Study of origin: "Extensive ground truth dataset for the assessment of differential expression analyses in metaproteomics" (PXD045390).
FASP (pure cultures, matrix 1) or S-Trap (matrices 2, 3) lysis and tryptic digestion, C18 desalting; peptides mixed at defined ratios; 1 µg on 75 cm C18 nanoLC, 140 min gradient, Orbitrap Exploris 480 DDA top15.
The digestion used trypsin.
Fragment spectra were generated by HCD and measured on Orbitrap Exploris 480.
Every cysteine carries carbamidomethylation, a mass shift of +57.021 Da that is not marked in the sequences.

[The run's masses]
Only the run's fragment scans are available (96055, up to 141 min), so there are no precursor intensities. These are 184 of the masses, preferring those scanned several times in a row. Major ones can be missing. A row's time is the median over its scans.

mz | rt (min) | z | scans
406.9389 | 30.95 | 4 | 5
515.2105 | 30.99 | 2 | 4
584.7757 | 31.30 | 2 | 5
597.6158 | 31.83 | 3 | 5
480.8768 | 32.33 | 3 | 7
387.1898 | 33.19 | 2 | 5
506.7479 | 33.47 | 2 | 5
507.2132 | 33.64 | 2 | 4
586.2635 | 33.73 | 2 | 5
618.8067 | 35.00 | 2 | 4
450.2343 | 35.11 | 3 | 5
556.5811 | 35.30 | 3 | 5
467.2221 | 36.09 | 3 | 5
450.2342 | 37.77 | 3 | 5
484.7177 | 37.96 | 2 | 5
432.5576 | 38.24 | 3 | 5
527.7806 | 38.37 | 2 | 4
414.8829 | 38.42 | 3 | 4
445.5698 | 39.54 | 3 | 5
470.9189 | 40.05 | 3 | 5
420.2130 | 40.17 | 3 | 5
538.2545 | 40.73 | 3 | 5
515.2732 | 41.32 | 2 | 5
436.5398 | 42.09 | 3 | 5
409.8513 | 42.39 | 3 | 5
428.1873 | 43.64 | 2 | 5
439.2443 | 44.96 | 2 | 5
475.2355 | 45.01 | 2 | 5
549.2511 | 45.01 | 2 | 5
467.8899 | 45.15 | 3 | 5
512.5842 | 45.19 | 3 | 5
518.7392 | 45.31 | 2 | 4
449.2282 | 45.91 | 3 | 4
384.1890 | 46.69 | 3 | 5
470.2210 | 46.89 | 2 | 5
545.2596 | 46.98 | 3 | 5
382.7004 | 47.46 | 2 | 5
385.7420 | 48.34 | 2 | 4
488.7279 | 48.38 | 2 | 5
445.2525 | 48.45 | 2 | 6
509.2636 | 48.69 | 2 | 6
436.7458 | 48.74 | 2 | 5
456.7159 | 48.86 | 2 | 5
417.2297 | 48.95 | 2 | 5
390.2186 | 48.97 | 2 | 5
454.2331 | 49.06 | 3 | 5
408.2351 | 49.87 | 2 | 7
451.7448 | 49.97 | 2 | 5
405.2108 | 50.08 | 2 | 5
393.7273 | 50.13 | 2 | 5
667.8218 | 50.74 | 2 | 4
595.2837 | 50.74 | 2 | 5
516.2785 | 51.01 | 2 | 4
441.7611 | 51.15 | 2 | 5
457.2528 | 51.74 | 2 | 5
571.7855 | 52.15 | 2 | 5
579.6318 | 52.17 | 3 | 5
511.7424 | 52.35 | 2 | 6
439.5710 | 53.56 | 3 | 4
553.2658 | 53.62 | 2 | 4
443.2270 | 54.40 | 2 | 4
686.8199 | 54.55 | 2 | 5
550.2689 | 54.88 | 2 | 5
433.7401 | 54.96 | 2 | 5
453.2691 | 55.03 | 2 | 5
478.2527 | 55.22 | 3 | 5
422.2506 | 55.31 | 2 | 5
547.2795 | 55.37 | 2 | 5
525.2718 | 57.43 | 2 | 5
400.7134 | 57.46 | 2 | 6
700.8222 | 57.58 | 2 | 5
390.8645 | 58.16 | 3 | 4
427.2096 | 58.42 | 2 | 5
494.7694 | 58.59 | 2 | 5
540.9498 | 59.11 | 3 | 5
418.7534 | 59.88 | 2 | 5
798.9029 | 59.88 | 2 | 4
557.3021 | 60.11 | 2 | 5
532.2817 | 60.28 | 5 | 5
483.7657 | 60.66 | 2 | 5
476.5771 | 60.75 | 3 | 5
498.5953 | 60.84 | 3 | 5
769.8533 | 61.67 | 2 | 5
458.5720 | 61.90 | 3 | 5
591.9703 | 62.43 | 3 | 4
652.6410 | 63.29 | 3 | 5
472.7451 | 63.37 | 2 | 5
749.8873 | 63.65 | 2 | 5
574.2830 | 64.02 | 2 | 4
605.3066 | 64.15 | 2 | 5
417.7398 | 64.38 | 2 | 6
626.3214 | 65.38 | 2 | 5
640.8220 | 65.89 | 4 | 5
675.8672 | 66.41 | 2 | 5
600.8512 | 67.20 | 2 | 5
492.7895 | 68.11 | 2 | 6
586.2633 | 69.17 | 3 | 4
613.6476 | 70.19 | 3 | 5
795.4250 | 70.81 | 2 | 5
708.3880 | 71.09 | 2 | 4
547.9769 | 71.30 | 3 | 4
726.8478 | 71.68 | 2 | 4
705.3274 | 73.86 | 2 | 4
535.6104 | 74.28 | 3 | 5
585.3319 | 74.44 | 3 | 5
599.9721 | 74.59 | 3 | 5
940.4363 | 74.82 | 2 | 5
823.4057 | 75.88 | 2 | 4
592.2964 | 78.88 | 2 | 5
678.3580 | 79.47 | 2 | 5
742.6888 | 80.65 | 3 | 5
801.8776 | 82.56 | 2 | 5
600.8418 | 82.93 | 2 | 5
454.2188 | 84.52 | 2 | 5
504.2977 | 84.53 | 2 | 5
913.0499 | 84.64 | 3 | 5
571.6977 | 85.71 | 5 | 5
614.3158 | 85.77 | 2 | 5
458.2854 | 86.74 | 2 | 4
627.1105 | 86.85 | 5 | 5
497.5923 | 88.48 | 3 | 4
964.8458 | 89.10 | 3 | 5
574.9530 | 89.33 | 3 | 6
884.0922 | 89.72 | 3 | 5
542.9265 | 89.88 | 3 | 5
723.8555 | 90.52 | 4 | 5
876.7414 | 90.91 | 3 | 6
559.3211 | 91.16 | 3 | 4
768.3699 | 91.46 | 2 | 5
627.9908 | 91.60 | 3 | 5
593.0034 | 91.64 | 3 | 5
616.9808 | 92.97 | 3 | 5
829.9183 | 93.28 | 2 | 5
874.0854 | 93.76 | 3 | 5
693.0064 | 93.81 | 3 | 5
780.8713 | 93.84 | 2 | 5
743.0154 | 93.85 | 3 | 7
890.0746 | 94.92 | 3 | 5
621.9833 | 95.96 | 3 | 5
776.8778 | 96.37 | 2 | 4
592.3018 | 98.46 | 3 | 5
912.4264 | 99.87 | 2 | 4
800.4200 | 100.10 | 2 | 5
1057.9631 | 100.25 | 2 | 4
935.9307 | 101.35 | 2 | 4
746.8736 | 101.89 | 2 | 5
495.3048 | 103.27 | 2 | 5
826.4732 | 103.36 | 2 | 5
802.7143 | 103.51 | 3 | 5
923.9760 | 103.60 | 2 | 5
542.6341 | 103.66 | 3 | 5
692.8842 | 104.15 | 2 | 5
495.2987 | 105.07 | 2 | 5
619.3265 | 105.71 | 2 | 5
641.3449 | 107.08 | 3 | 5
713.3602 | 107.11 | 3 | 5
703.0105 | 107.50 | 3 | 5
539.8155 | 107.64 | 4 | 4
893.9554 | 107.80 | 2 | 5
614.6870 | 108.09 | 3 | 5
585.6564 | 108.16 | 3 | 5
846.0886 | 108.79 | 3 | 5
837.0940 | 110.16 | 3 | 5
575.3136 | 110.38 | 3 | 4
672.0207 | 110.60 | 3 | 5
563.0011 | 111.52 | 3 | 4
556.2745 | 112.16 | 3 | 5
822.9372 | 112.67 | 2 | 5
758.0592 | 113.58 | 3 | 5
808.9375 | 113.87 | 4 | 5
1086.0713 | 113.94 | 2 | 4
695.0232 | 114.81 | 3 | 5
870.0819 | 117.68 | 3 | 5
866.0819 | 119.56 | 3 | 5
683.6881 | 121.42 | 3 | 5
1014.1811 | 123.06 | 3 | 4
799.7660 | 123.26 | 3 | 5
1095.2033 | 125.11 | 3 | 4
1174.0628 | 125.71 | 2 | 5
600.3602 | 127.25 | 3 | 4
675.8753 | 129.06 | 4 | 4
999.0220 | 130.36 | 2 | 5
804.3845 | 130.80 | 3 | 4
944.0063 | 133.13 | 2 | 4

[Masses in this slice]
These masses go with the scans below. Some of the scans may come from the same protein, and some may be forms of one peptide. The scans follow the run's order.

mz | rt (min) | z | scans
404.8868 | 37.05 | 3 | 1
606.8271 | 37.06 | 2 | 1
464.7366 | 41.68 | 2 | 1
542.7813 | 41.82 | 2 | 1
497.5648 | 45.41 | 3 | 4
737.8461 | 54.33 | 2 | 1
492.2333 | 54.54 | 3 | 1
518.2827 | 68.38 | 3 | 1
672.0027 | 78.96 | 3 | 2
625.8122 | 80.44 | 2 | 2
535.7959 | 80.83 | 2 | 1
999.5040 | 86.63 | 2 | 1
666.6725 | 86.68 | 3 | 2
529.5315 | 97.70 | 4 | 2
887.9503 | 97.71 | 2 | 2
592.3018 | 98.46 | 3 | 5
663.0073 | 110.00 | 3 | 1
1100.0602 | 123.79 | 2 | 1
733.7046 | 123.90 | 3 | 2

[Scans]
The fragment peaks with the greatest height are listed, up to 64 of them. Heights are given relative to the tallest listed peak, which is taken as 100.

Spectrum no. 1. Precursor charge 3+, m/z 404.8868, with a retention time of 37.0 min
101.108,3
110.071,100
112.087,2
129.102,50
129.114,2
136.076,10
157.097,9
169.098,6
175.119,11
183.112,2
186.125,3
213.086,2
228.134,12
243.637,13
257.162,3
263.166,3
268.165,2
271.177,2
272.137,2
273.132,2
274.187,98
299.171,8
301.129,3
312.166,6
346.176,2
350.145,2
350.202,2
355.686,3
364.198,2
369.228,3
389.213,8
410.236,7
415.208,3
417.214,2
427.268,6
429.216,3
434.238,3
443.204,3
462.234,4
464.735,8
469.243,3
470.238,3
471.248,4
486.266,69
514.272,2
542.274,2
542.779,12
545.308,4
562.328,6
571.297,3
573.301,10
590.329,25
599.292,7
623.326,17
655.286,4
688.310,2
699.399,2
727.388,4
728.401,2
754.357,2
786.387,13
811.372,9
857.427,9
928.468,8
Putative IDs:
1) KGVAAYHPDVR - near certain, 99%
Protein: Peptidyl-dipeptidase (dcp, Q1MAP5, Rhizobium johnstonii)
Peak labels: a1 = 101.108 | imm. H = 110.071 | imm. R-NH3 = 112.087 | int GV-CO = 129.102 | imm. R = 129.114 | imm. Y = 136.076 | int GV = 157.097 | b2-NH3 = 169.098 | y1 = 175.119 | b2 = 186.125 | int PD = 213.086 | int GVA = 228.134 | y4++ = 243.637 | y2-NH3 = 257.162 | b3-NH3 = 268.165 | int YH-CO = 273.132 | y2 = 274.187 | int GVAA = 299.171 | int YH = 301.129 | y5++ = 312.166 | int HPD = 350.145 | b7-NH3++ = 355.686 | b7++ = 364.198 | y3 = 389.213 | b5-NH3 = 410.236 | b5 = 427.268 | y7++ = 429.216 | int AAYH = 443.204 | y8++ = 464.735 | y4-NH3 = 469.243 | b9++ = 470.238 | y4 = 486.266 | y9++ = 514.272 | y10++ = 542.779 | b6-NH3 = 573.301 | b6 = 590.329 | y5 = 623.326 | b7 = 727.388 | y6 = 786.387 | y7 = 857.427 | y8 = 928.468

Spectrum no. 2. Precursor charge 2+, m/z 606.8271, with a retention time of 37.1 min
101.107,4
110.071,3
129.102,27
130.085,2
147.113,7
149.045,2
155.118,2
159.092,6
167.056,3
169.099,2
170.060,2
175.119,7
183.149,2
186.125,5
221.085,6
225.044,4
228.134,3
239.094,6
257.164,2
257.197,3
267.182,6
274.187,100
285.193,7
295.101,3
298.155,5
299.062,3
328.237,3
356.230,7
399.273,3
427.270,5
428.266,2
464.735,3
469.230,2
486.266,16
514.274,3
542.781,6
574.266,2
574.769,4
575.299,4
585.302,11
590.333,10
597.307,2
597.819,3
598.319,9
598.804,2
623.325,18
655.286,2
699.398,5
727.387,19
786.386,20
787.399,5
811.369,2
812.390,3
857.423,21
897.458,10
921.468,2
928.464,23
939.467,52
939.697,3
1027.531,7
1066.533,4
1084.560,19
Same neutral mass as scan 1, at another charge and at about the same time. Shared peaks include that scan's y4, y5, y6, y7, y8, y8++, y9++ and y10++.
Putative IDs:
1) KGVAAYHPDVR - near certain, 99%
Protein: Peptidyl-dipeptidase (dcp, Q1MAP5, Rhizobium johnstonii)
Peak labels: a1 = 101.107 | imm. H = 110.071 | b2-NH3 = 169.099 | y1 = 175.119 | b2 = 186.125 | int GVA = 228.134 | y2-NH3 = 257.164 | a3 = 257.197 | b3-H2O = 267.182 | y2 = 274.187 | b3 = 285.193 | a4 = 328.237 | b4 = 356.230 | a5 = 399.273 | b5 = 427.270 | y8++ = 464.735 | y4 = 486.266 | y9++ = 514.274 | y10++ = 542.781 | b6 = 590.333 | precursor-H2O++ = 597.819 | precursor-NH3++ = 598.319 | y5 = 623.325 | a7 = 699.398 | b7 = 727.387 | y6 = 786.386 | y7 = 857.423 | b9-H2O = 921.468 | y8 = 928.464 | b9 = 939.467 | y9 = 1027.531 | y10-H2O = 1066.533 | y10 = 1084.560

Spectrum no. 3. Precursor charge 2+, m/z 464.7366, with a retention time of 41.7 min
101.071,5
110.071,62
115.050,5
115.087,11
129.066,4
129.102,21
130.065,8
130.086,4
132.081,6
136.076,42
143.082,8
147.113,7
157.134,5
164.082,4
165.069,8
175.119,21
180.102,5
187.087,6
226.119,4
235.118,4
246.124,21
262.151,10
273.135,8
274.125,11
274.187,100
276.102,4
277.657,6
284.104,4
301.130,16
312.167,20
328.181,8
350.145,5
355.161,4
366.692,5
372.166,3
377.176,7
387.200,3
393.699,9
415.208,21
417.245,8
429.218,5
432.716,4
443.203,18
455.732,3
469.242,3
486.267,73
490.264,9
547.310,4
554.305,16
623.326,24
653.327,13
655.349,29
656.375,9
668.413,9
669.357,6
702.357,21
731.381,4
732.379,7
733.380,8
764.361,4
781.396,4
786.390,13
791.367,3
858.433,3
Against scan 1, the neutral mass is about 284.18 Da lighter. The peaks in common include scan 1's y1, y2, y4, y5, y5++, y6 and y7++. Shifted by that mass: that scan's b7 to 443.203 (b4 here).
Putative IDs:
1) AAYHPDVR - near certain, 99%
Protein: Peptidyl-dipeptidase (dcp, Q1MAP5, Rhizobium johnstonii)
Peak labels: imm. H = 110.071 | a2 = 115.087 | imm. Y = 136.076 | b2 = 143.082 | y1 = 175.119 | int HP = 235.118 | int YH-CO = 273.135 | y2 = 274.187 | int YH = 301.130 | y5++ = 312.167 | int HPD = 350.145 | int AYH = 372.166 | y6++ = 393.699 | a4 = 415.208 | y7++ = 429.218 | b4 = 443.203 | precursor-H2O++ = 455.732 | y4-NH3 = 469.242 | y4 = 486.267 | y5 = 623.326 | y6 = 786.390

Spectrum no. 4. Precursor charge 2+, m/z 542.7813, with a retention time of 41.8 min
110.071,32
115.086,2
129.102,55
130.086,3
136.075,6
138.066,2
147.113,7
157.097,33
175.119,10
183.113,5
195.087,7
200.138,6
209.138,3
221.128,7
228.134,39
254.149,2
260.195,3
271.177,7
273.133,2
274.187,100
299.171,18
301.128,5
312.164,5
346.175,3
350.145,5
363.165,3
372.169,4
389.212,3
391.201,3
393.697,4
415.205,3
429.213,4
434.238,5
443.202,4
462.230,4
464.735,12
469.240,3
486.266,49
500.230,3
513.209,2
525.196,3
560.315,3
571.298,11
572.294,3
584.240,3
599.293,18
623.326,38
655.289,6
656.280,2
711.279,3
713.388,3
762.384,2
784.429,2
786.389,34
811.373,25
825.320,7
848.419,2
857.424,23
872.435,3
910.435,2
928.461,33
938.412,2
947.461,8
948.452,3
Against scan 1, this peptide measures about 128.09 Da lighter. Recurring here: scan 1's y4, y5, y5++, y6, y7, y7++, y8 and y8++. Shifted by that mass: scan 1's b5 to 299.171 (b4 here), b6 to 462.230 (b5 here), b7 to 599.293 (b6 here).
Putative IDs:
1) GVAAYHPDVR - near certain, 99%
Protein: Peptidyl-dipeptidase (dcp, Q1MAP5, Rhizobium johnstonii)
Peak labels: imm. H = 110.071 | a2 = 129.102 | imm. Y = 136.075 | b2 = 157.097 | y1 = 175.119 | a3 = 200.138 | b3 = 228.134 | a4 = 271.177 | int YH-CO = 273.133 | y2 = 274.187 | b4 = 299.171 | int YH = 301.128 | y5++ = 312.164 | int HPD = 350.145 | int AYH = 372.169 | y3 = 389.212 | y6++ = 393.697 | y7++ = 429.213 | a5 = 434.238 | int AAYH = 443.202 | b5 = 462.230 | y8++ = 464.735 | y4-NH3 = 469.240 | y4 = 486.266 | int YHPD = 513.209 | a6 = 571.298 | b6 = 599.293 | y5 = 623.326 | y6 = 786.389 | b8 = 811.373 | y7 = 857.424 | b9 = 910.435 | y8 = 928.461
Likely also present: HGQSDWNLK (2+, m/z 542.76): y1 = 147.113 | b2 = 195.087 | y2 = 260.195 | y4 = 560.315 | b6 = 711.279 | b7 = 825.320 | b8 = 938.412 | y8 = 947.461

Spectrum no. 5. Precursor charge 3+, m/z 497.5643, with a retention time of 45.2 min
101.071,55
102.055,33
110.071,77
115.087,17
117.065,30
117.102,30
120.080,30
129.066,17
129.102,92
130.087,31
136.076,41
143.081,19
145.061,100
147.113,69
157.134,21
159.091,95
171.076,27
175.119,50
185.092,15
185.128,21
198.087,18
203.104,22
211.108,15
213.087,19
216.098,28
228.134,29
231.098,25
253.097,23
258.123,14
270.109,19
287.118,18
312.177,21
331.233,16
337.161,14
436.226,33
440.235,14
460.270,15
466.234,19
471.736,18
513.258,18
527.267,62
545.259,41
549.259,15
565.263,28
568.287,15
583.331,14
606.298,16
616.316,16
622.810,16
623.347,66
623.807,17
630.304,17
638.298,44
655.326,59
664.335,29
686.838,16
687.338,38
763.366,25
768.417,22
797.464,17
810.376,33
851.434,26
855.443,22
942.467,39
Putative IDs:
1) SGAWM(+15.99)SSLQSQHR - near certain, 99%
Protein: Peptidyl-dipeptidase (dcp, Q1MAP5, Rhizobium johnstonii)
Peak labels: imm. Q = 101.071 | imm. H = 110.071 | a2 = 117.065 | b2 = 145.061 | imm. W = 159.091 | y1 = 175.119 | b3-H2O = 198.087 | b3 = 216.098 | y2 = 312.177 | y3 = 440.235 | y8++ = 471.736 | y9-CH4SO++ = 513.258 | y4 = 527.267 | y9++ = 545.259 | y10-CH4SO++ = 606.298 | y10++ = 638.298 | y5 = 655.326 | y6 = 768.417 | y7 = 855.443 | y8 = 942.467

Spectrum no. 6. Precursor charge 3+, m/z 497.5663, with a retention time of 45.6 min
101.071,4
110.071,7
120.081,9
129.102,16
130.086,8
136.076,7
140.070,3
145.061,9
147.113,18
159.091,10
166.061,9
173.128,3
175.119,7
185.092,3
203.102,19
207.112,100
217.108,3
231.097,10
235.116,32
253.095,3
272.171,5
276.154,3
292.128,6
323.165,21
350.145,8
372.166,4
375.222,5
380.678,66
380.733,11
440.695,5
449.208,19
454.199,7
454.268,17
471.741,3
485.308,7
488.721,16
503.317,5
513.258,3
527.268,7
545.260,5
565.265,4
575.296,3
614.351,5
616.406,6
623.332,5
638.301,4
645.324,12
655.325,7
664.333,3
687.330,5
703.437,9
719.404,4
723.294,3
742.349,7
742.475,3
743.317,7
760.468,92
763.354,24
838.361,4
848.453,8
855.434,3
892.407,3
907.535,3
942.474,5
Same precursor as scan 5 and at about the same time. The peaks in common include that scan's y1, y4, y5, y7, y8, y8++, y9++ and y10++.
Putative IDs:
1) SGAWM(+15.99)SSLQSQHR - very likely, 90%
Protein: Peptidyl-dipeptidase (dcp, Q1MAP5, Rhizobium johnstonii)
Peak labels: imm. Q = 101.071 | imm. H = 110.071 | b2 = 145.061 | imm. W = 159.091 | y1 = 175.119 | y8++ = 471.741 | y9-CH4SO++ = 513.258 | y4 = 527.268 | y9++ = 545.260 | y10++ = 638.301 | y5 = 655.325 | y7 = 855.434 | y8 = 942.474
Likely also present: SFGSLKVEK (2+, m/z 497.78): y1 = 147.113 | y2 = 276.154 | b3 = 292.128 | y3 = 375.222 | y4 = 503.317 | y5 = 616.406 | y6 = 703.437 | b7 = 719.404 | b8 = 848.453

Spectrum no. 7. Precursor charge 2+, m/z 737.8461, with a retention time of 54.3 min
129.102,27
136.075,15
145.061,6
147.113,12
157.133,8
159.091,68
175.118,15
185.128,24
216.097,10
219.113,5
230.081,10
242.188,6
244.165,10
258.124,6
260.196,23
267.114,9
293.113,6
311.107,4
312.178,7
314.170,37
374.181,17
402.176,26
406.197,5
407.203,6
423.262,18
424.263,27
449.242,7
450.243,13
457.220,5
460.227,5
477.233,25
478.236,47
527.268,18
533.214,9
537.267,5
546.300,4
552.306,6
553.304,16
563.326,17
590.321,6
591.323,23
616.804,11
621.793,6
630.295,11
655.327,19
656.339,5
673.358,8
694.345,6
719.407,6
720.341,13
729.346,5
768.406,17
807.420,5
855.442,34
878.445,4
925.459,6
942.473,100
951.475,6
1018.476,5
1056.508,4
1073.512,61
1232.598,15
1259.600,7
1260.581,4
Against scan 5, the neutral mass is about 15.99 Da lighter. Recurring here: that scan's b3, y1, y2, y4, y5, y6, y7 and y8. Moved by the same mass, divided by the ion's charge: scan 5's y9++ to 537.267, y10++ to 630.295.
Putative IDs:
1) SGAWMSSLQSQHR - near certain, 99%
Protein: Peptidyl-dipeptidase (dcp, Q1MAP5, Rhizobium johnstonii)
Peak labels: b2 = 145.061 | imm. W = 159.091 | y1 = 175.118 | b3 = 216.097 | int AW = 258.124 | y2 = 312.178 | a4 = 374.181 | b4 = 402.176 | y4 = 527.268 | b5 = 533.214 | y9++ = 537.267 | y10-NH3++ = 621.793 | y10++ = 630.295 | y5 = 655.327 | y6 = 768.406 | y7 = 855.442 | y8-NH3 = 925.459 | y8 = 942.473 | y9 = 1073.512 | y10 = 1259.600

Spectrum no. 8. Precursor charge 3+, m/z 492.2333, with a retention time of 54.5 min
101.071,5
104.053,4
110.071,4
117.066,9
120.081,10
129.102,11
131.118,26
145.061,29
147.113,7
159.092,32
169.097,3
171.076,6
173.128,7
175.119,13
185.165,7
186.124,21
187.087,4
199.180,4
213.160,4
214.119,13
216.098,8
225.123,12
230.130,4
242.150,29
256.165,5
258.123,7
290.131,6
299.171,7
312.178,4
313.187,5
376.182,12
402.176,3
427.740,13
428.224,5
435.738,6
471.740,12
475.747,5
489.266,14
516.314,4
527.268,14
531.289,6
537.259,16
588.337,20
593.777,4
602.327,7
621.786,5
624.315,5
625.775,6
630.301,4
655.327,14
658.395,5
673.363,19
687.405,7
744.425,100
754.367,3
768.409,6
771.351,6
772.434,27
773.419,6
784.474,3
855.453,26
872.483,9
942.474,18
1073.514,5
Same neutral mass as scan 7, at another charge and at about the same time. The peaks in common include scan 7's y2, y4, y5, y6, y8, y9, y9++ and y10++.
Putative IDs:
1) SGAWMSSLQSQHR - near certain, 99%
Protein: Peptidyl-dipeptidase (dcp, Q1MAP5, Rhizobium johnstonii)
Peak labels: imm. Q = 101.071 | imm. M = 104.053 | imm. H = 110.071 | a2 = 117.066 | b2 = 145.061 | imm. W = 159.092 | y1 = 175.119 | b3 = 216.098 | y2 = 312.178 | b4 = 402.176 | y7++ = 428.224 | y8++ = 471.740 | y4 = 527.268 | y9++ = 537.259 | y10-NH3++ = 621.786 | y10++ = 630.301 | y5 = 655.327 | y6 = 768.409 | y8 = 942.474 | y9 = 1073.514

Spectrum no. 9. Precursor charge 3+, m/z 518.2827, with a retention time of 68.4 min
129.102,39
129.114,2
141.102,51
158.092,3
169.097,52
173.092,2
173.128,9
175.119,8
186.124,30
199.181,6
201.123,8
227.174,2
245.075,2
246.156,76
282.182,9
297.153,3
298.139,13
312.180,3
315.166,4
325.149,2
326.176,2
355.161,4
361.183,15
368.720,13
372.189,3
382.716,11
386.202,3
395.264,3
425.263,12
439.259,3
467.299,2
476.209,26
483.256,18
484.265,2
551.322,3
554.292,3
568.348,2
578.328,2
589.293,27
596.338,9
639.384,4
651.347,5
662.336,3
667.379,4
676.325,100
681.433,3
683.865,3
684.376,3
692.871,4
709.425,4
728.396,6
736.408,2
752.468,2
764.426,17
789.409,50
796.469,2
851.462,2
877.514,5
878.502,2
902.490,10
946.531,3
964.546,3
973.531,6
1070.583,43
Putative IDs:
1) PAEGKPALLSLDDAR - near certain, 99%
Protein: Peptidyl-dipeptidase (dcp, Q1MAP5, Rhizobium johnstonii)
Peak labels: imm. R = 129.114 | a2 = 141.102 | y1-NH3 = 158.092 | b2 = 169.097 | int LS-CO = 173.128 | y1 = 175.119 | int GK = 186.124 | int LL-CO = 199.181 | int LS = 201.123 | int LL = 227.174 | y2 = 246.156 | int PAL = 282.182 | int EGK-H2O = 297.153 | b3 = 298.139 | int EGK = 315.166 | b7++ = 326.176 | b4 = 355.161 | y3 = 361.183 | b8++ = 382.716 | y7-H2O++ = 386.202 | int PALL = 395.264 | b9++ = 439.259 | y4 = 476.209 | b5 = 483.256 | y5 = 589.293 | b7 = 651.347 | y6 = 676.325 | y13-H2O++ = 683.865 | y13++ = 692.871 | y14++ = 728.396 | b8 = 764.426 | y7 = 789.409 | b9 = 877.514 | y8 = 902.490 | b10-H2O = 946.531 | b10 = 964.546 | y9 = 973.531 | y10 = 1070.583

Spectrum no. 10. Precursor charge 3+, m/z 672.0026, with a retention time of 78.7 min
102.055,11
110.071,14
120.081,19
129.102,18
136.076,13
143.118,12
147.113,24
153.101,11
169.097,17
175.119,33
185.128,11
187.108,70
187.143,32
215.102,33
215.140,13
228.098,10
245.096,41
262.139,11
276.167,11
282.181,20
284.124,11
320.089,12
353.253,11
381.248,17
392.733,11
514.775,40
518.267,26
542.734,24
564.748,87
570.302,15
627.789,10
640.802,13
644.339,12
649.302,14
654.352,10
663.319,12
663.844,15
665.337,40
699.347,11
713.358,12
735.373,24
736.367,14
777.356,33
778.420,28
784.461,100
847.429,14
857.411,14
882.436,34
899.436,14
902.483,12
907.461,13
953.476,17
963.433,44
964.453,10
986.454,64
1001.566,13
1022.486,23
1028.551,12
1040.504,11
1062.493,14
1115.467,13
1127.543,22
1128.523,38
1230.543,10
Putative IDs:
1) YAVHVETGEPM(+15.99)PQALLDK - very likely, 90%
Protein: Peptidyl-dipeptidase (dcp, Q1MAP5, Rhizobium johnstonii)
Peak labels: imm. E = 102.055 | imm. H = 110.071 | y1-H2O = 129.102 | imm. Y = 136.076 | y1 = 147.113 | y2 = 262.139 | int GEP = 284.124 | y7++ = 392.733 | y9++ = 514.775 | b5 = 570.302 | b6 = 699.347 | y7 = 784.461 | b8 = 857.411 | b9 = 986.454 | y9 = 1028.551 | b11 = 1230.543
Likely also present: DVSSAFAM(+15.99)EQIK (2+, m/z 671.32): b2 = 215.102 | y6 = 735.373 | y7 = 882.436 | y8 = 953.476 | y9 = 1040.504 | y10 = 1127.543

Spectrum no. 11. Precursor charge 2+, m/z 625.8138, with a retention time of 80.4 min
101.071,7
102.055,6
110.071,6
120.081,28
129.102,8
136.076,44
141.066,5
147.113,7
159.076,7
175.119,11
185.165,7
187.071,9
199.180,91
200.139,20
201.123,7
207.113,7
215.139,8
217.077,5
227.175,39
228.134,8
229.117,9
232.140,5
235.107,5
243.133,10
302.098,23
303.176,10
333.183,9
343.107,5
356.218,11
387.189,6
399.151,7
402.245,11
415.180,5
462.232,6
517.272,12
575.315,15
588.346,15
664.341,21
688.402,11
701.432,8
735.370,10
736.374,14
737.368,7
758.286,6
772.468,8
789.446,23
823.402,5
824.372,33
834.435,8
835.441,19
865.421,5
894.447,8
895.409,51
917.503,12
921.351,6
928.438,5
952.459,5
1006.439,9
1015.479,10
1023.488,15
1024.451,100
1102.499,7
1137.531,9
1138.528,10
Putative IDs:
1) IIEACFDVAGR - near certain, 99%
Protein: Peptidyl-dipeptidase (dcp, Q1MAP5, Rhizobium johnstonii)
Peak labels: imm. E = 102.055 | imm. F = 120.081 | y1 = 175.119 | a2 = 199.180 | int IE-CO = 215.139 | b2 = 227.175 | int VAG = 228.134 | y2 = 232.140 | int IE = 243.133 | y3 = 303.176 | b3 = 356.218 | y4 = 402.245 | y5 = 517.272 | y6 = 664.341 | y7 = 824.372 | y8 = 895.409 | y9-H2O = 1006.439 | y9 = 1024.451 | y10 = 1137.531 | y10 iso1 = 1138.528
Likely also present: ADDLVQDTIMK (2+, m/z 624.81): y1 = 147.113 | b2 = 187.071 | b3 = 302.098 | b4 = 415.180 | y6 = 735.370 | y7 = 834.435

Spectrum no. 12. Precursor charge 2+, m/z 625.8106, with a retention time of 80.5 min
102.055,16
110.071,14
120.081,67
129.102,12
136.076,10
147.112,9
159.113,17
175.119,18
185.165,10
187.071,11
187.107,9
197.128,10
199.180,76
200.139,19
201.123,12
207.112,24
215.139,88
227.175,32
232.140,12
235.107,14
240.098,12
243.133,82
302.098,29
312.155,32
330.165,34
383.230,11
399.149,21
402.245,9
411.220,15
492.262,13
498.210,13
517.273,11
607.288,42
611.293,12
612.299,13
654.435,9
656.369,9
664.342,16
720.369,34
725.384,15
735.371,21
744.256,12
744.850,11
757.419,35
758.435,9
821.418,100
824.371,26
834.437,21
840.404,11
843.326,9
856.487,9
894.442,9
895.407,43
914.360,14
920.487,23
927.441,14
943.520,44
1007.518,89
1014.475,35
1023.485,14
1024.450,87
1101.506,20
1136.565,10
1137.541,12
Same precursor as scan 11 and at about the same time. Recurring here: that scan's y2, y4, y5, y6, y7, y8, y9 and y10.
Putative IDs:
1) IIEACFDVAGR - near certain, 99%
Protein: Peptidyl-dipeptidase (dcp, Q1MAP5, Rhizobium johnstonii)
Peak labels: imm. E = 102.055 | imm. F = 120.081 | y1 = 175.119 | a2 = 199.180 | b2 = 227.175 | y2 = 232.140 | y4 = 402.245 | y5 = 517.273 | y6 = 664.342 | y7 = 824.371 | y8 = 895.407 | y9 = 1024.450 | y10 = 1137.541
Likely also present: LESVTLDM(+15.99)LGR (2+, m/z 625.33): b2 = 243.133 | b3 = 330.165 | y4 = 492.262 | y5 = 607.288 | y6 = 720.369 | y7 = 821.418 | y8 = 920.487 | y9 = 1007.518 | y10 = 1136.565

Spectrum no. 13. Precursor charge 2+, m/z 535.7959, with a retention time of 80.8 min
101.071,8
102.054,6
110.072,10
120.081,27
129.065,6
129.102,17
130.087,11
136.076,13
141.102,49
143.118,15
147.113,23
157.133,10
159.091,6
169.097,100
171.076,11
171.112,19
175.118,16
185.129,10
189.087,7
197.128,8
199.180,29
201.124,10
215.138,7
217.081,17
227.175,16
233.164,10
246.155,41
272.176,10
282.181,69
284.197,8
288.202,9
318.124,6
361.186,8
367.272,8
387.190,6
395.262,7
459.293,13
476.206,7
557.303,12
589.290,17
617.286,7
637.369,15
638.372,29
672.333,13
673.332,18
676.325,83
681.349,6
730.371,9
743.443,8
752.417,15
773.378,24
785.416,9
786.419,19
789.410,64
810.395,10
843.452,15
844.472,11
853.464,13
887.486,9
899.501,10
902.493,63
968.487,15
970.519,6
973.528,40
Compared with scan 9, the neutral mass is about 482.25 Da lighter. Shared peaks include that scan's y2, y3, y4, y5, y6, y7, y8 and y9. Moved by the same mass: scan 9's b8 to 282.181 (b3 here), b9 to 395.262 (b4 here).
Putative IDs:
1) PALLSLDDAR - near certain, 99%
Protein: Peptidyl-dipeptidase (dcp, Q1MAP5, Rhizobium johnstonii)
Peak labels: a2 = 141.102 | int AL-CO = 157.133 | b2 = 169.097 | y1 = 175.118 | int AL = 185.129 | int LL-CO = 199.180 | int LS = 201.124 | int LL = 227.175 | y2 = 246.155 | b3 = 282.181 | y3 = 361.186 | a4 = 367.272 | b4 = 395.262 | y4 = 476.206 | y5 = 589.290 | y6 = 676.325 | y7 = 789.410 | y8 = 902.493 | y9 = 973.528

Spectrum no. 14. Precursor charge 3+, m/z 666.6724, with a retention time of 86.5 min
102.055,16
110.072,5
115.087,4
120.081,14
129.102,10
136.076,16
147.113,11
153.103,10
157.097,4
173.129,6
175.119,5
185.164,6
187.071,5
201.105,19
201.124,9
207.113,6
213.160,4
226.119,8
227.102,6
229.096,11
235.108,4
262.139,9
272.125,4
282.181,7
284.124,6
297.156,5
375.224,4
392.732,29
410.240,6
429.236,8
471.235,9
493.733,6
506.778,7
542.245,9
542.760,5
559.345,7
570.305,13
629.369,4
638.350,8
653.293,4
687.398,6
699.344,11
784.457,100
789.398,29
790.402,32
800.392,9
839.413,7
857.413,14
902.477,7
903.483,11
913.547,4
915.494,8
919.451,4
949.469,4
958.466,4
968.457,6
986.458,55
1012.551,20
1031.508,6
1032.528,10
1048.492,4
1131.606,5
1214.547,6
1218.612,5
Compared with scan 10, the neutral mass is about 15.99 Da lighter. The peaks in common include scan 10's b5, b6, b8, b9, y1, y2, y7 and y7++. Moved by the same mass, divided by the ion's charge: scan 10's b11 to 1214.547, y9 to 1012.551, y9++ to 506.778.
Putative IDs:
1) YAVHVETGEPMPQALLDK - near certain, 99%
Protein: Peptidyl-dipeptidase (dcp, Q1MAP5, Rhizobium johnstonii)
Peak labels: imm. E = 102.055 | imm. H = 110.072 | y1-H2O = 129.102 | imm. Y = 136.076 | y1 = 147.113 | int GE = 187.071 | a2 = 207.113 | int PQ = 226.119 | int EP = 227.102 | b2 = 235.108 | y2 = 262.139 | int GEP = 284.124 | int PQA = 297.156 | y3 = 375.224 | y7++ = 392.732 | int PQAL = 410.240 | b4 = 471.235 | b9++ = 493.733 | y9++ = 506.778 | y5 = 559.345 | b5 = 570.305 | int PQALLD = 638.350 | y6 = 687.398 | b6 = 699.344 | y7 = 784.457 | b7 = 800.392 | b8-H2O = 839.413 | b8 = 857.413 | y8 = 915.494 | a9 = 958.466 | b9-H2O = 968.457 | b9 = 986.458 | y9 = 1012.551 | b11 = 1214.547

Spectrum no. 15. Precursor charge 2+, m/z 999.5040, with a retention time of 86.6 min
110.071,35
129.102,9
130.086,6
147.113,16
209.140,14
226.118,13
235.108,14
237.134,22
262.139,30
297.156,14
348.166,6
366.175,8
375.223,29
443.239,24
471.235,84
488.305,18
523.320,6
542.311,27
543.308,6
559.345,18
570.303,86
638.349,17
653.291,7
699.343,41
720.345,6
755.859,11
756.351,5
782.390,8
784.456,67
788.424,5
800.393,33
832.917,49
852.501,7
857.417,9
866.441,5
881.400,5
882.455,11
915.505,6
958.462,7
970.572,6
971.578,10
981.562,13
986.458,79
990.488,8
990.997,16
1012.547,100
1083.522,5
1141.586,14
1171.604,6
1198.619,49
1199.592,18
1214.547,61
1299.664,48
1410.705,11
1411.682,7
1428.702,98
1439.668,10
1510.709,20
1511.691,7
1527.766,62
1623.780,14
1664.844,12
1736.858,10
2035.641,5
Same neutral mass as scan 14, in a different charge state and at about the same time. Recurring here: scan 14's b11, y1, y2, y3, y5, y7, y8 and y9.
Putative IDs:
1) YAVHVETGEPMPQALLDK - near certain, 99%
Protein: Peptidyl-dipeptidase (dcp, Q1MAP5, Rhizobium johnstonii)
Peak labels: imm. H = 110.071 | y1-H2O = 129.102 | y1-NH3 = 130.086 | y1 = 147.113 | int VH-CO = 209.140 | int PQ = 226.118 | b2 = 235.108 | int VH = 237.134 | y2 = 262.139 | int PQA = 297.156 | int HVE-H2O = 348.166 | int HVE = 366.175 | y3 = 375.223 | a4 = 443.239 | b4 = 471.235 | y4 = 488.305 | int PQALL = 523.320 | y5-NH3 = 542.311 | y5 = 559.345 | b5 = 570.303 | int PQALLD = 638.349 | b6 = 699.343 | b13++ = 720.345 | b14++ = 755.859 | b7-H2O = 782.390 | y7 = 784.456 | b7 = 800.393 | y15++ = 832.917 | b8 = 857.417 | y16++ = 882.455 | y8 = 915.505 | a9 = 958.462 | b9 = 986.458 | precursor-H2O++ = 990.488 | precursor-NH3++ = 990.997 | y9 = 1012.547 | b10 = 1083.522 | y10 = 1141.586 | y11 = 1198.619 | b11 = 1214.547 | y12 = 1299.664 | y13-H2O = 1410.705 | y13-NH3 = 1411.682 | y13 = 1428.702 | b13 = 1439.668 | b14 = 1510.709 | y14 = 1527.766 | b15 = 1623.780 | y15 = 1664.844 | b16 = 1736.858

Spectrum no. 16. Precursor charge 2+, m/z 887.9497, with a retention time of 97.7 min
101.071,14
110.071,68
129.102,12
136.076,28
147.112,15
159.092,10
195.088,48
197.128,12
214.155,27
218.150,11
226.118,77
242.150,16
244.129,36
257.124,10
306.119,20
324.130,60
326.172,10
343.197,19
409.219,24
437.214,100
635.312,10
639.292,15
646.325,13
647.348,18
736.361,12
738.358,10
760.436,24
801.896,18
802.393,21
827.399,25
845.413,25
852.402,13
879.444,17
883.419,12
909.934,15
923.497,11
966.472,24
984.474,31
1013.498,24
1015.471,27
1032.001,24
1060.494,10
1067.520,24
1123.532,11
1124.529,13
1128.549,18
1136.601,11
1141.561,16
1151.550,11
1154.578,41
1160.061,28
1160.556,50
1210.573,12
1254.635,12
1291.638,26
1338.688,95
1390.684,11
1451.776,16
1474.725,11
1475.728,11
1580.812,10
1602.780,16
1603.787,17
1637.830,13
Putative IDs:
1) HGELPIIYNVCNFAK - near certain, 99%
Protein: Peptidyl-dipeptidase (dcp, Q1MAP5, Rhizobium johnstonii)
Peak labels: imm. H = 110.071 | y1-H2O = 129.102 | imm. Y = 136.076 | y1 = 147.112 | b2 = 195.088 | y2 = 218.150 | b3-H2O = 306.119 | b3 = 324.130 | a4 = 409.219 | b4 = 437.214 | y5 = 639.292 | b6 = 647.348 | y6 = 738.358 | b7 = 760.436 | y7 = 852.402 | precursor-NH3++ = 879.444 | b8 = 923.497 | y8 = 1015.471 | y9 = 1128.549 | b10 = 1136.601 | y11 = 1338.688 | y12 = 1451.776 | y13 = 1580.812 | y14 = 1637.830

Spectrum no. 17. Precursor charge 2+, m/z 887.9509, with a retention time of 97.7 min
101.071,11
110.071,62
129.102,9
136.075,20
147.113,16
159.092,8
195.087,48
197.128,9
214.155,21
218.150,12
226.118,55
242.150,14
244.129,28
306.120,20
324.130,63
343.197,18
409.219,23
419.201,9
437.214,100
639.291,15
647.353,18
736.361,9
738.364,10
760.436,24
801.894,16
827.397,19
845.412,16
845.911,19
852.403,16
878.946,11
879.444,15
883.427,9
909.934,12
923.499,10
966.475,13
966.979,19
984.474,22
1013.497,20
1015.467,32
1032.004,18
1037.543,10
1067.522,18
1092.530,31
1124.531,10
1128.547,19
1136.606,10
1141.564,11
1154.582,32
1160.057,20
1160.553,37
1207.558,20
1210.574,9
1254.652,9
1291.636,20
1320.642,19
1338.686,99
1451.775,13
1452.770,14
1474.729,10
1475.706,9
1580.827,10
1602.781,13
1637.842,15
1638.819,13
Same precursor as scan 16 and at about the same time. Recurring here: scan 16's y6, y7, y8, y9, y11, y12, y13 and y14.
Putative IDs:
1) HGELPIIYNVCNFAK - near certain, 99%
Protein: Peptidyl-dipeptidase (dcp, Q1MAP5, Rhizobium johnstonii)
Peak labels: imm. H = 110.071 | y1-H2O = 129.102 | imm. Y = 136.075 | y1 = 147.113 | b2 = 195.087 | y2 = 218.150 | b3-H2O = 306.120 | b3 = 324.130 | a4 = 409.219 | b4-H2O = 419.201 | b4 = 437.214 | y5 = 639.291 | b6 = 647.353 | y6 = 738.364 | b7 = 760.436 | y7 = 852.403 | precursor-H2O++ = 878.946 | precursor-NH3++ = 879.444 | b8 = 923.499 | y8 = 1015.467 | b9 = 1037.543 | y9 = 1128.547 | b10 = 1136.606 | y11 = 1338.686 | y12 = 1451.775 | y12 iso1 = 1452.770 | y13 = 1580.827 | y14 = 1637.842

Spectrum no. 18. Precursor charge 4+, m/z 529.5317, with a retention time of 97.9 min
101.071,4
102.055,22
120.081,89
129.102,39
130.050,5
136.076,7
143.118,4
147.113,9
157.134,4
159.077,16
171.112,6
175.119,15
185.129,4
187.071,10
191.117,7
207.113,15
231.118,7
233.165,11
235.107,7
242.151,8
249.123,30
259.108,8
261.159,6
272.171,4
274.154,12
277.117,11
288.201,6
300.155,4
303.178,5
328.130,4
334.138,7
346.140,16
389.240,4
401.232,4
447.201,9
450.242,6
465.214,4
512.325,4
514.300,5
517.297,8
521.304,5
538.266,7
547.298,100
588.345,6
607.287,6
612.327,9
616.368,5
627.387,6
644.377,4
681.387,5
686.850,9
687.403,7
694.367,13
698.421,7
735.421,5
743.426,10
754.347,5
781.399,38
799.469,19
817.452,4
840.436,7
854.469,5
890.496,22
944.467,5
Putative IDs:
1) KFDFSETELKPYLQLEK - very likely, 90%
Protein: Peptidyl-dipeptidase (dcp, Q1MAP5, Rhizobium johnstonii)
Peak labels: imm. Q = 101.071 | imm. E = 102.055 | imm. F = 120.081 | y1-H2O = 129.102 | imm. Y = 136.076 | y1 = 147.113 | y3 = 389.240 | y4 = 517.297 | b4 = 538.266 | b5-H2O = 607.287 | y11++ = 681.387 | b6 = 754.347 | y7 = 890.496
Likely also present: EFSFPFRQ (2+, m/z 529.26): b2 = 277.117 | y2 = 303.178 | y3 = 450.242 | y4 = 547.298 | y5 = 694.367 | y6 = 781.399

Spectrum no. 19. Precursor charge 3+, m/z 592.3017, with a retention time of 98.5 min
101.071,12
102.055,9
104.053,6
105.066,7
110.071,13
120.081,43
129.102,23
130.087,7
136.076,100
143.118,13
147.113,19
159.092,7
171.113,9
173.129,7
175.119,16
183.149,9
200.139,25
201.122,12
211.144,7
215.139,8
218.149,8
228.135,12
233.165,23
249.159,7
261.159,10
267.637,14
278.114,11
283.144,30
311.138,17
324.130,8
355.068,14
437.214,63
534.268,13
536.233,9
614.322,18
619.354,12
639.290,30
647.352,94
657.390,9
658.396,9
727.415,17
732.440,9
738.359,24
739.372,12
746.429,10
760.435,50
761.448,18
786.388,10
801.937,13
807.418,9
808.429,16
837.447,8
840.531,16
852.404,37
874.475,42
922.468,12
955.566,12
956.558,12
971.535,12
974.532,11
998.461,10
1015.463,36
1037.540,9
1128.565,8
The same neutral mass as scan 16, in a different charge state. The peaks in common include scan 16's b6, b7, y1, y2, y5, y6, y7 and y8.
Putative IDs:
1) HGELPIIYNVCNFAK - near certain, 99%
Protein: Peptidyl-dipeptidase (dcp, Q1MAP5, Rhizobium johnstonii)
Peak labels: imm. E = 102.055 | imm. H = 110.071 | imm. F = 120.081 | y1-H2O = 129.102 | y1-NH3 = 130.087 | imm. Y = 136.076 | y1 = 147.113 | int LP-CO = 183.149 | y2-H2O = 200.139 | y2-NH3 = 201.122 | int LP = 211.144 | y2 = 218.149 | b5++ = 267.637 | int YN = 278.114 | b3 = 324.130 | b4 = 437.214 | b5 = 534.268 | a6 = 619.354 | y5 = 639.290 | b6 = 647.352 | a7 = 732.440 | y6 = 738.359 | b7 = 760.435 | y7 = 852.404 | y8 = 1015.463 | b9 = 1037.540

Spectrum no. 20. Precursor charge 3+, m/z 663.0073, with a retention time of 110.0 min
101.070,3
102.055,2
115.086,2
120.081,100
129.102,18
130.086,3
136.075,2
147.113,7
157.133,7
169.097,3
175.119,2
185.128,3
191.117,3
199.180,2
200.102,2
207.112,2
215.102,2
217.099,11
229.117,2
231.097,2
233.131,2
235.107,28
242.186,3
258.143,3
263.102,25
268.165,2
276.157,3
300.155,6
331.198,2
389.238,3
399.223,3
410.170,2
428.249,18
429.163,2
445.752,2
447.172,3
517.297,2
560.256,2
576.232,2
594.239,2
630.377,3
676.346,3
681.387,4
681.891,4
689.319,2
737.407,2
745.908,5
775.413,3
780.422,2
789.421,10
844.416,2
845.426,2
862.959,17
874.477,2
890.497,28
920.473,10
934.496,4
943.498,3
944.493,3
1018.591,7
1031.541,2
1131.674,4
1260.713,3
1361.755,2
Against scan 18, this peptide measures about 128.10 Da lighter. The peaks in common include that scan's y1, y3, y4, y7 and y11++. Shifted by that mass: scan 18's b4 to 410.170 (b3 here).
Putative IDs:
1) FDFSETELKPYLQLEK - near certain, 99%
Protein: Peptidyl-dipeptidase (dcp, Q1MAP5, Rhizobium johnstonii)
Peak labels: imm. Q = 101.070 | imm. E = 102.055 | imm. F = 120.081 | y1-H2O = 129.102 | y1-NH3 = 130.086 | imm. Y = 136.075 | y1 = 147.113 | int ET = 231.097 | a2 = 235.107 | int LK = 242.186 | y2-H2O = 258.143 | b2 = 263.102 | y2 = 276.157 | y3 = 389.238 | b3 = 410.170 | y7++ = 445.752 | int SETE = 447.172 | y4 = 517.297 | y5 = 630.377 | y11++ = 681.387 | y11++ iso1 = 681.891 | y12++ = 745.908 | y13-H2O++ = 780.422 | y13++ = 789.421 | y14++ = 862.959 | y7 = 890.497 | y15++ = 920.473 | y8 = 1018.591 | y9 = 1131.674 | y10 = 1260.713 | y11 = 1361.755
Likely also present: AIDVIDETGAAQM(+15.99)LLPPSK (3+, m/z 662.35): b2 = 185.128 | b3 = 300.155 | y3 = 331.198 | b4 = 399.223 | y4 = 428.249

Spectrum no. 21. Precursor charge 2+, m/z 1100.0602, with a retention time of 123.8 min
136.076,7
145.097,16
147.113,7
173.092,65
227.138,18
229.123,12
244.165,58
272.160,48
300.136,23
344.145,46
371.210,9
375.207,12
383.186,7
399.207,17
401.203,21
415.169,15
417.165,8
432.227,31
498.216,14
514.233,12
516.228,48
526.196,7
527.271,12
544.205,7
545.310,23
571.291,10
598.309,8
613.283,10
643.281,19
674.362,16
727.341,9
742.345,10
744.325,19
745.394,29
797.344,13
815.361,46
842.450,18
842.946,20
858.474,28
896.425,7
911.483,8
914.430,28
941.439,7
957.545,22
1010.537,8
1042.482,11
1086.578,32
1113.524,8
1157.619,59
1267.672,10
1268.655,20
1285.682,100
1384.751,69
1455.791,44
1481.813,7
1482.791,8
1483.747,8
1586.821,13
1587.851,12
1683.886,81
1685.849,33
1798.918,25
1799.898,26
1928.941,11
Putative IDs:
1) TAVEDPMAVQAEVLAEIGMPK - near certain, 99%
Protein: Peptidyl-dipeptidase (dcp, Q1MAP5, Rhizobium johnstonii)
Peak labels: a2 = 145.097 | y1 = 147.113 | b2 = 173.092 | y2-NH3 = 227.138 | y2 = 244.165 | b3 = 272.160 | int PMA = 300.136 | int VED = 344.145 | y3 = 375.207 | int PMAV = 399.207 | b4 = 401.203 | y4 = 432.227 | b5-H2O = 498.216 | b5 = 516.228 | y5 = 545.310 | b6 = 613.283 | y6 = 674.362 | b7 = 744.325 | y7 = 745.394 | b8-H2O = 797.344 | b8 = 815.361 | y16++ = 842.450 | y16++ iso1 = 842.946 | y8 = 858.474 | b9-H2O = 896.425 | b9 = 914.430 | y9 = 957.545 | b10 = 1042.482 | y10 = 1086.578 | b11 = 1113.524 | y11 = 1157.619 | y12-H2O = 1267.672 | y12-NH3 = 1268.655 | y12 = 1285.682 | y13 = 1384.751 | y14 = 1455.791 | y15 = 1586.821 | y16 = 1683.886 | y17 = 1798.918

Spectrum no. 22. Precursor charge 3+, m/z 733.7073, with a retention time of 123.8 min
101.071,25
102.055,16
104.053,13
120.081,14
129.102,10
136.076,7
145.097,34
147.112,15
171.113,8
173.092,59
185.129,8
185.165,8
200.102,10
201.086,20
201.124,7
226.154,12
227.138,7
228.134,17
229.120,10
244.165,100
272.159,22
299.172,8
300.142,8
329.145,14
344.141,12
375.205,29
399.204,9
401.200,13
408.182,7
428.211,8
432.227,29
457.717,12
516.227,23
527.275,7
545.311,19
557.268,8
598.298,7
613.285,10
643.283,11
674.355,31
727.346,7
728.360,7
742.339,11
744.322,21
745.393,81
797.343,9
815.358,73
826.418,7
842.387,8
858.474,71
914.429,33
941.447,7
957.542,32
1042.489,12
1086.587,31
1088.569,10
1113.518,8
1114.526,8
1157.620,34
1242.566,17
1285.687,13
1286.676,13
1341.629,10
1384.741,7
The same neutral mass as scan 21, at another charge and at about the same time. The peaks in common include scan 21's y6, y7, y8, y9, y10, y11, y12 and y13.
Putative IDs:
1) TAVEDPMAVQAEVLAEIGMPK - near certain, 99%
Protein: Peptidyl-dipeptidase (dcp, Q1MAP5, Rhizobium johnstonii)
Peak labels: imm. Q = 101.071 | imm. E = 102.055 | imm. M = 104.053 | y1-H2O = 129.102 | a2 = 145.097 | y1 = 147.112 | int AV = 171.113 | b2 = 173.092 | int LA = 185.129 | int QA = 200.102 | int AE = 201.086 | int VE-CO = 201.124 | y2-H2O = 226.154 | y2-NH3 = 227.138 | int VQ = 228.134 | int VE = 229.120 | y2 = 244.165 | b3 = 272.159 | int AVQ = 299.172 | int QAE = 329.145 | y3 = 375.205 | int PMAV = 399.204 | b4 = 401.200 | int VQAE = 428.211 | y4 = 432.227 | b5 = 516.227 | y5 = 545.311 | int PMAVQA = 598.298 | b6 = 613.285 | y6 = 674.355 | y7-NH3 = 728.360 | b7 = 744.322 | y7 = 745.393 | b8-H2O = 797.343 | b8 = 815.358 | y8 = 858.474 | b9 = 914.429 | y9 = 957.542 | b10 = 1042.489 | y10 = 1086.587 | b11 = 1113.518 | b11 iso1 = 1114.526 | y11 = 1157.620 | b12 = 1242.566 | y12 = 1285.687 | b13 = 1341.629 | y13 = 1384.741

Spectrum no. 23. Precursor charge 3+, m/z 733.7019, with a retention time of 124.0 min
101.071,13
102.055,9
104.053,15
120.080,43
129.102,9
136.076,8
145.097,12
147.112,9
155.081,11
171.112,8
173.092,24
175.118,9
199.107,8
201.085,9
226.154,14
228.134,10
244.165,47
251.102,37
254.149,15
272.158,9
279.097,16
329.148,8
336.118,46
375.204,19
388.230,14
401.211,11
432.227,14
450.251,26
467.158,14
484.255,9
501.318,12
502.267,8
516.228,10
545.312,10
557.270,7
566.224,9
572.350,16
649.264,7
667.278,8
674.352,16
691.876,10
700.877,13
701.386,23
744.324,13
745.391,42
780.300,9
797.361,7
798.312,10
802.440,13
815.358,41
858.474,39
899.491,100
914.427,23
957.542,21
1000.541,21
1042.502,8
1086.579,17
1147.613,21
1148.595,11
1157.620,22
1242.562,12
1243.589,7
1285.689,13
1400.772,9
The same precursor as scan 22 and at about the same time. Recurring here: that scan's y5, y6, y7, y8, y9, y10, y11 and y12.
Putative IDs:
1) TAVEDPMAVQAEVLAEIGMPK - near certain, 99%
Protein: Peptidyl-dipeptidase (dcp, Q1MAP5, Rhizobium johnstonii)
Peak labels: imm. Q = 101.071 | imm. E = 102.055 | imm. M = 104.053 | y1-H2O = 129.102 | a2 = 145.097 | y1 = 147.112 | b2-H2O = 155.081 | int AV = 171.112 | b2 = 173.092 | int AE = 201.085 | y2-H2O = 226.154 | int VQ = 228.134 | y2 = 244.165 | b3-H2O = 254.149 | b3 = 272.158 | y3 = 375.204 | y4 = 432.227 | b5 = 516.228 | y5 = 545.312 | y6 = 674.352 | b7 = 744.324 | y7 = 745.391 | b8 = 815.358 | y8 = 858.474 | b9 = 914.427 | y9 = 957.542 | y10 = 1086.579 | y11 = 1157.620 | b12 = 1242.562 | y12 = 1285.689

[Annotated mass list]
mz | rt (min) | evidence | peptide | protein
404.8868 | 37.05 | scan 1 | KGVAAYHPDVR | dcp
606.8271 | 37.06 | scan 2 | KGVAAYHPDVR | dcp
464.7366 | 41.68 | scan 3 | AAYHPDVR | dcp
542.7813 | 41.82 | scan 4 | GVAAYHPDVR | dcp
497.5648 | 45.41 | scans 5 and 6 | SGAWM(+15.99)SSLQSQHR | dcp
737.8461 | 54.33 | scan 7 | SGAWMSSLQSQHR | dcp
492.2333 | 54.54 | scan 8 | SGAWMSSLQSQHR | dcp
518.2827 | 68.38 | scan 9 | PAEGKPALLSLDDAR | dcp
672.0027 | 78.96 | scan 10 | YAVHVETGEPM(+15.99)PQALLDK | dcp
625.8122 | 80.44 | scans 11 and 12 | IIEACFDVAGR | dcp
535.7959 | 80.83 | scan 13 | PALLSLDDAR | dcp
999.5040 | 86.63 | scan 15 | YAVHVETGEPMPQALLDK | dcp
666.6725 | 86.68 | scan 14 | YAVHVETGEPMPQALLDK | dcp
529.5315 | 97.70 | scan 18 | KFDFSETELKPYLQLEK | dcp
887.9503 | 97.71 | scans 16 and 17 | HGELPIIYNVCNFAK | dcp
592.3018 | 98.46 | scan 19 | HGELPIIYNVCNFAK | dcp
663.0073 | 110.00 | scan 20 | FDFSETELKPYLQLEK | dcp
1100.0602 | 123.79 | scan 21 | TAVEDPMAVQAEVLAEIGMPK | dcp
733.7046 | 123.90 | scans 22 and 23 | TAVEDPMAVQAEVLAEIGMPK | dcp

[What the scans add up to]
- Scans 1, 2, 3, 4, 5, 6, 7, 8, 9, 10, 11, 12, 13, 14, 15, 16, 17, 18, 19, 20, 21, 22 and 23: 12 peptides of Peptidyl-dipeptidase (dcp, Q1MAP5, Rhizobium johnstonii). These scans cover residues 351-378, 388-398, 425-437, 445-474, 526-543 and 573-593 of its 695 residues.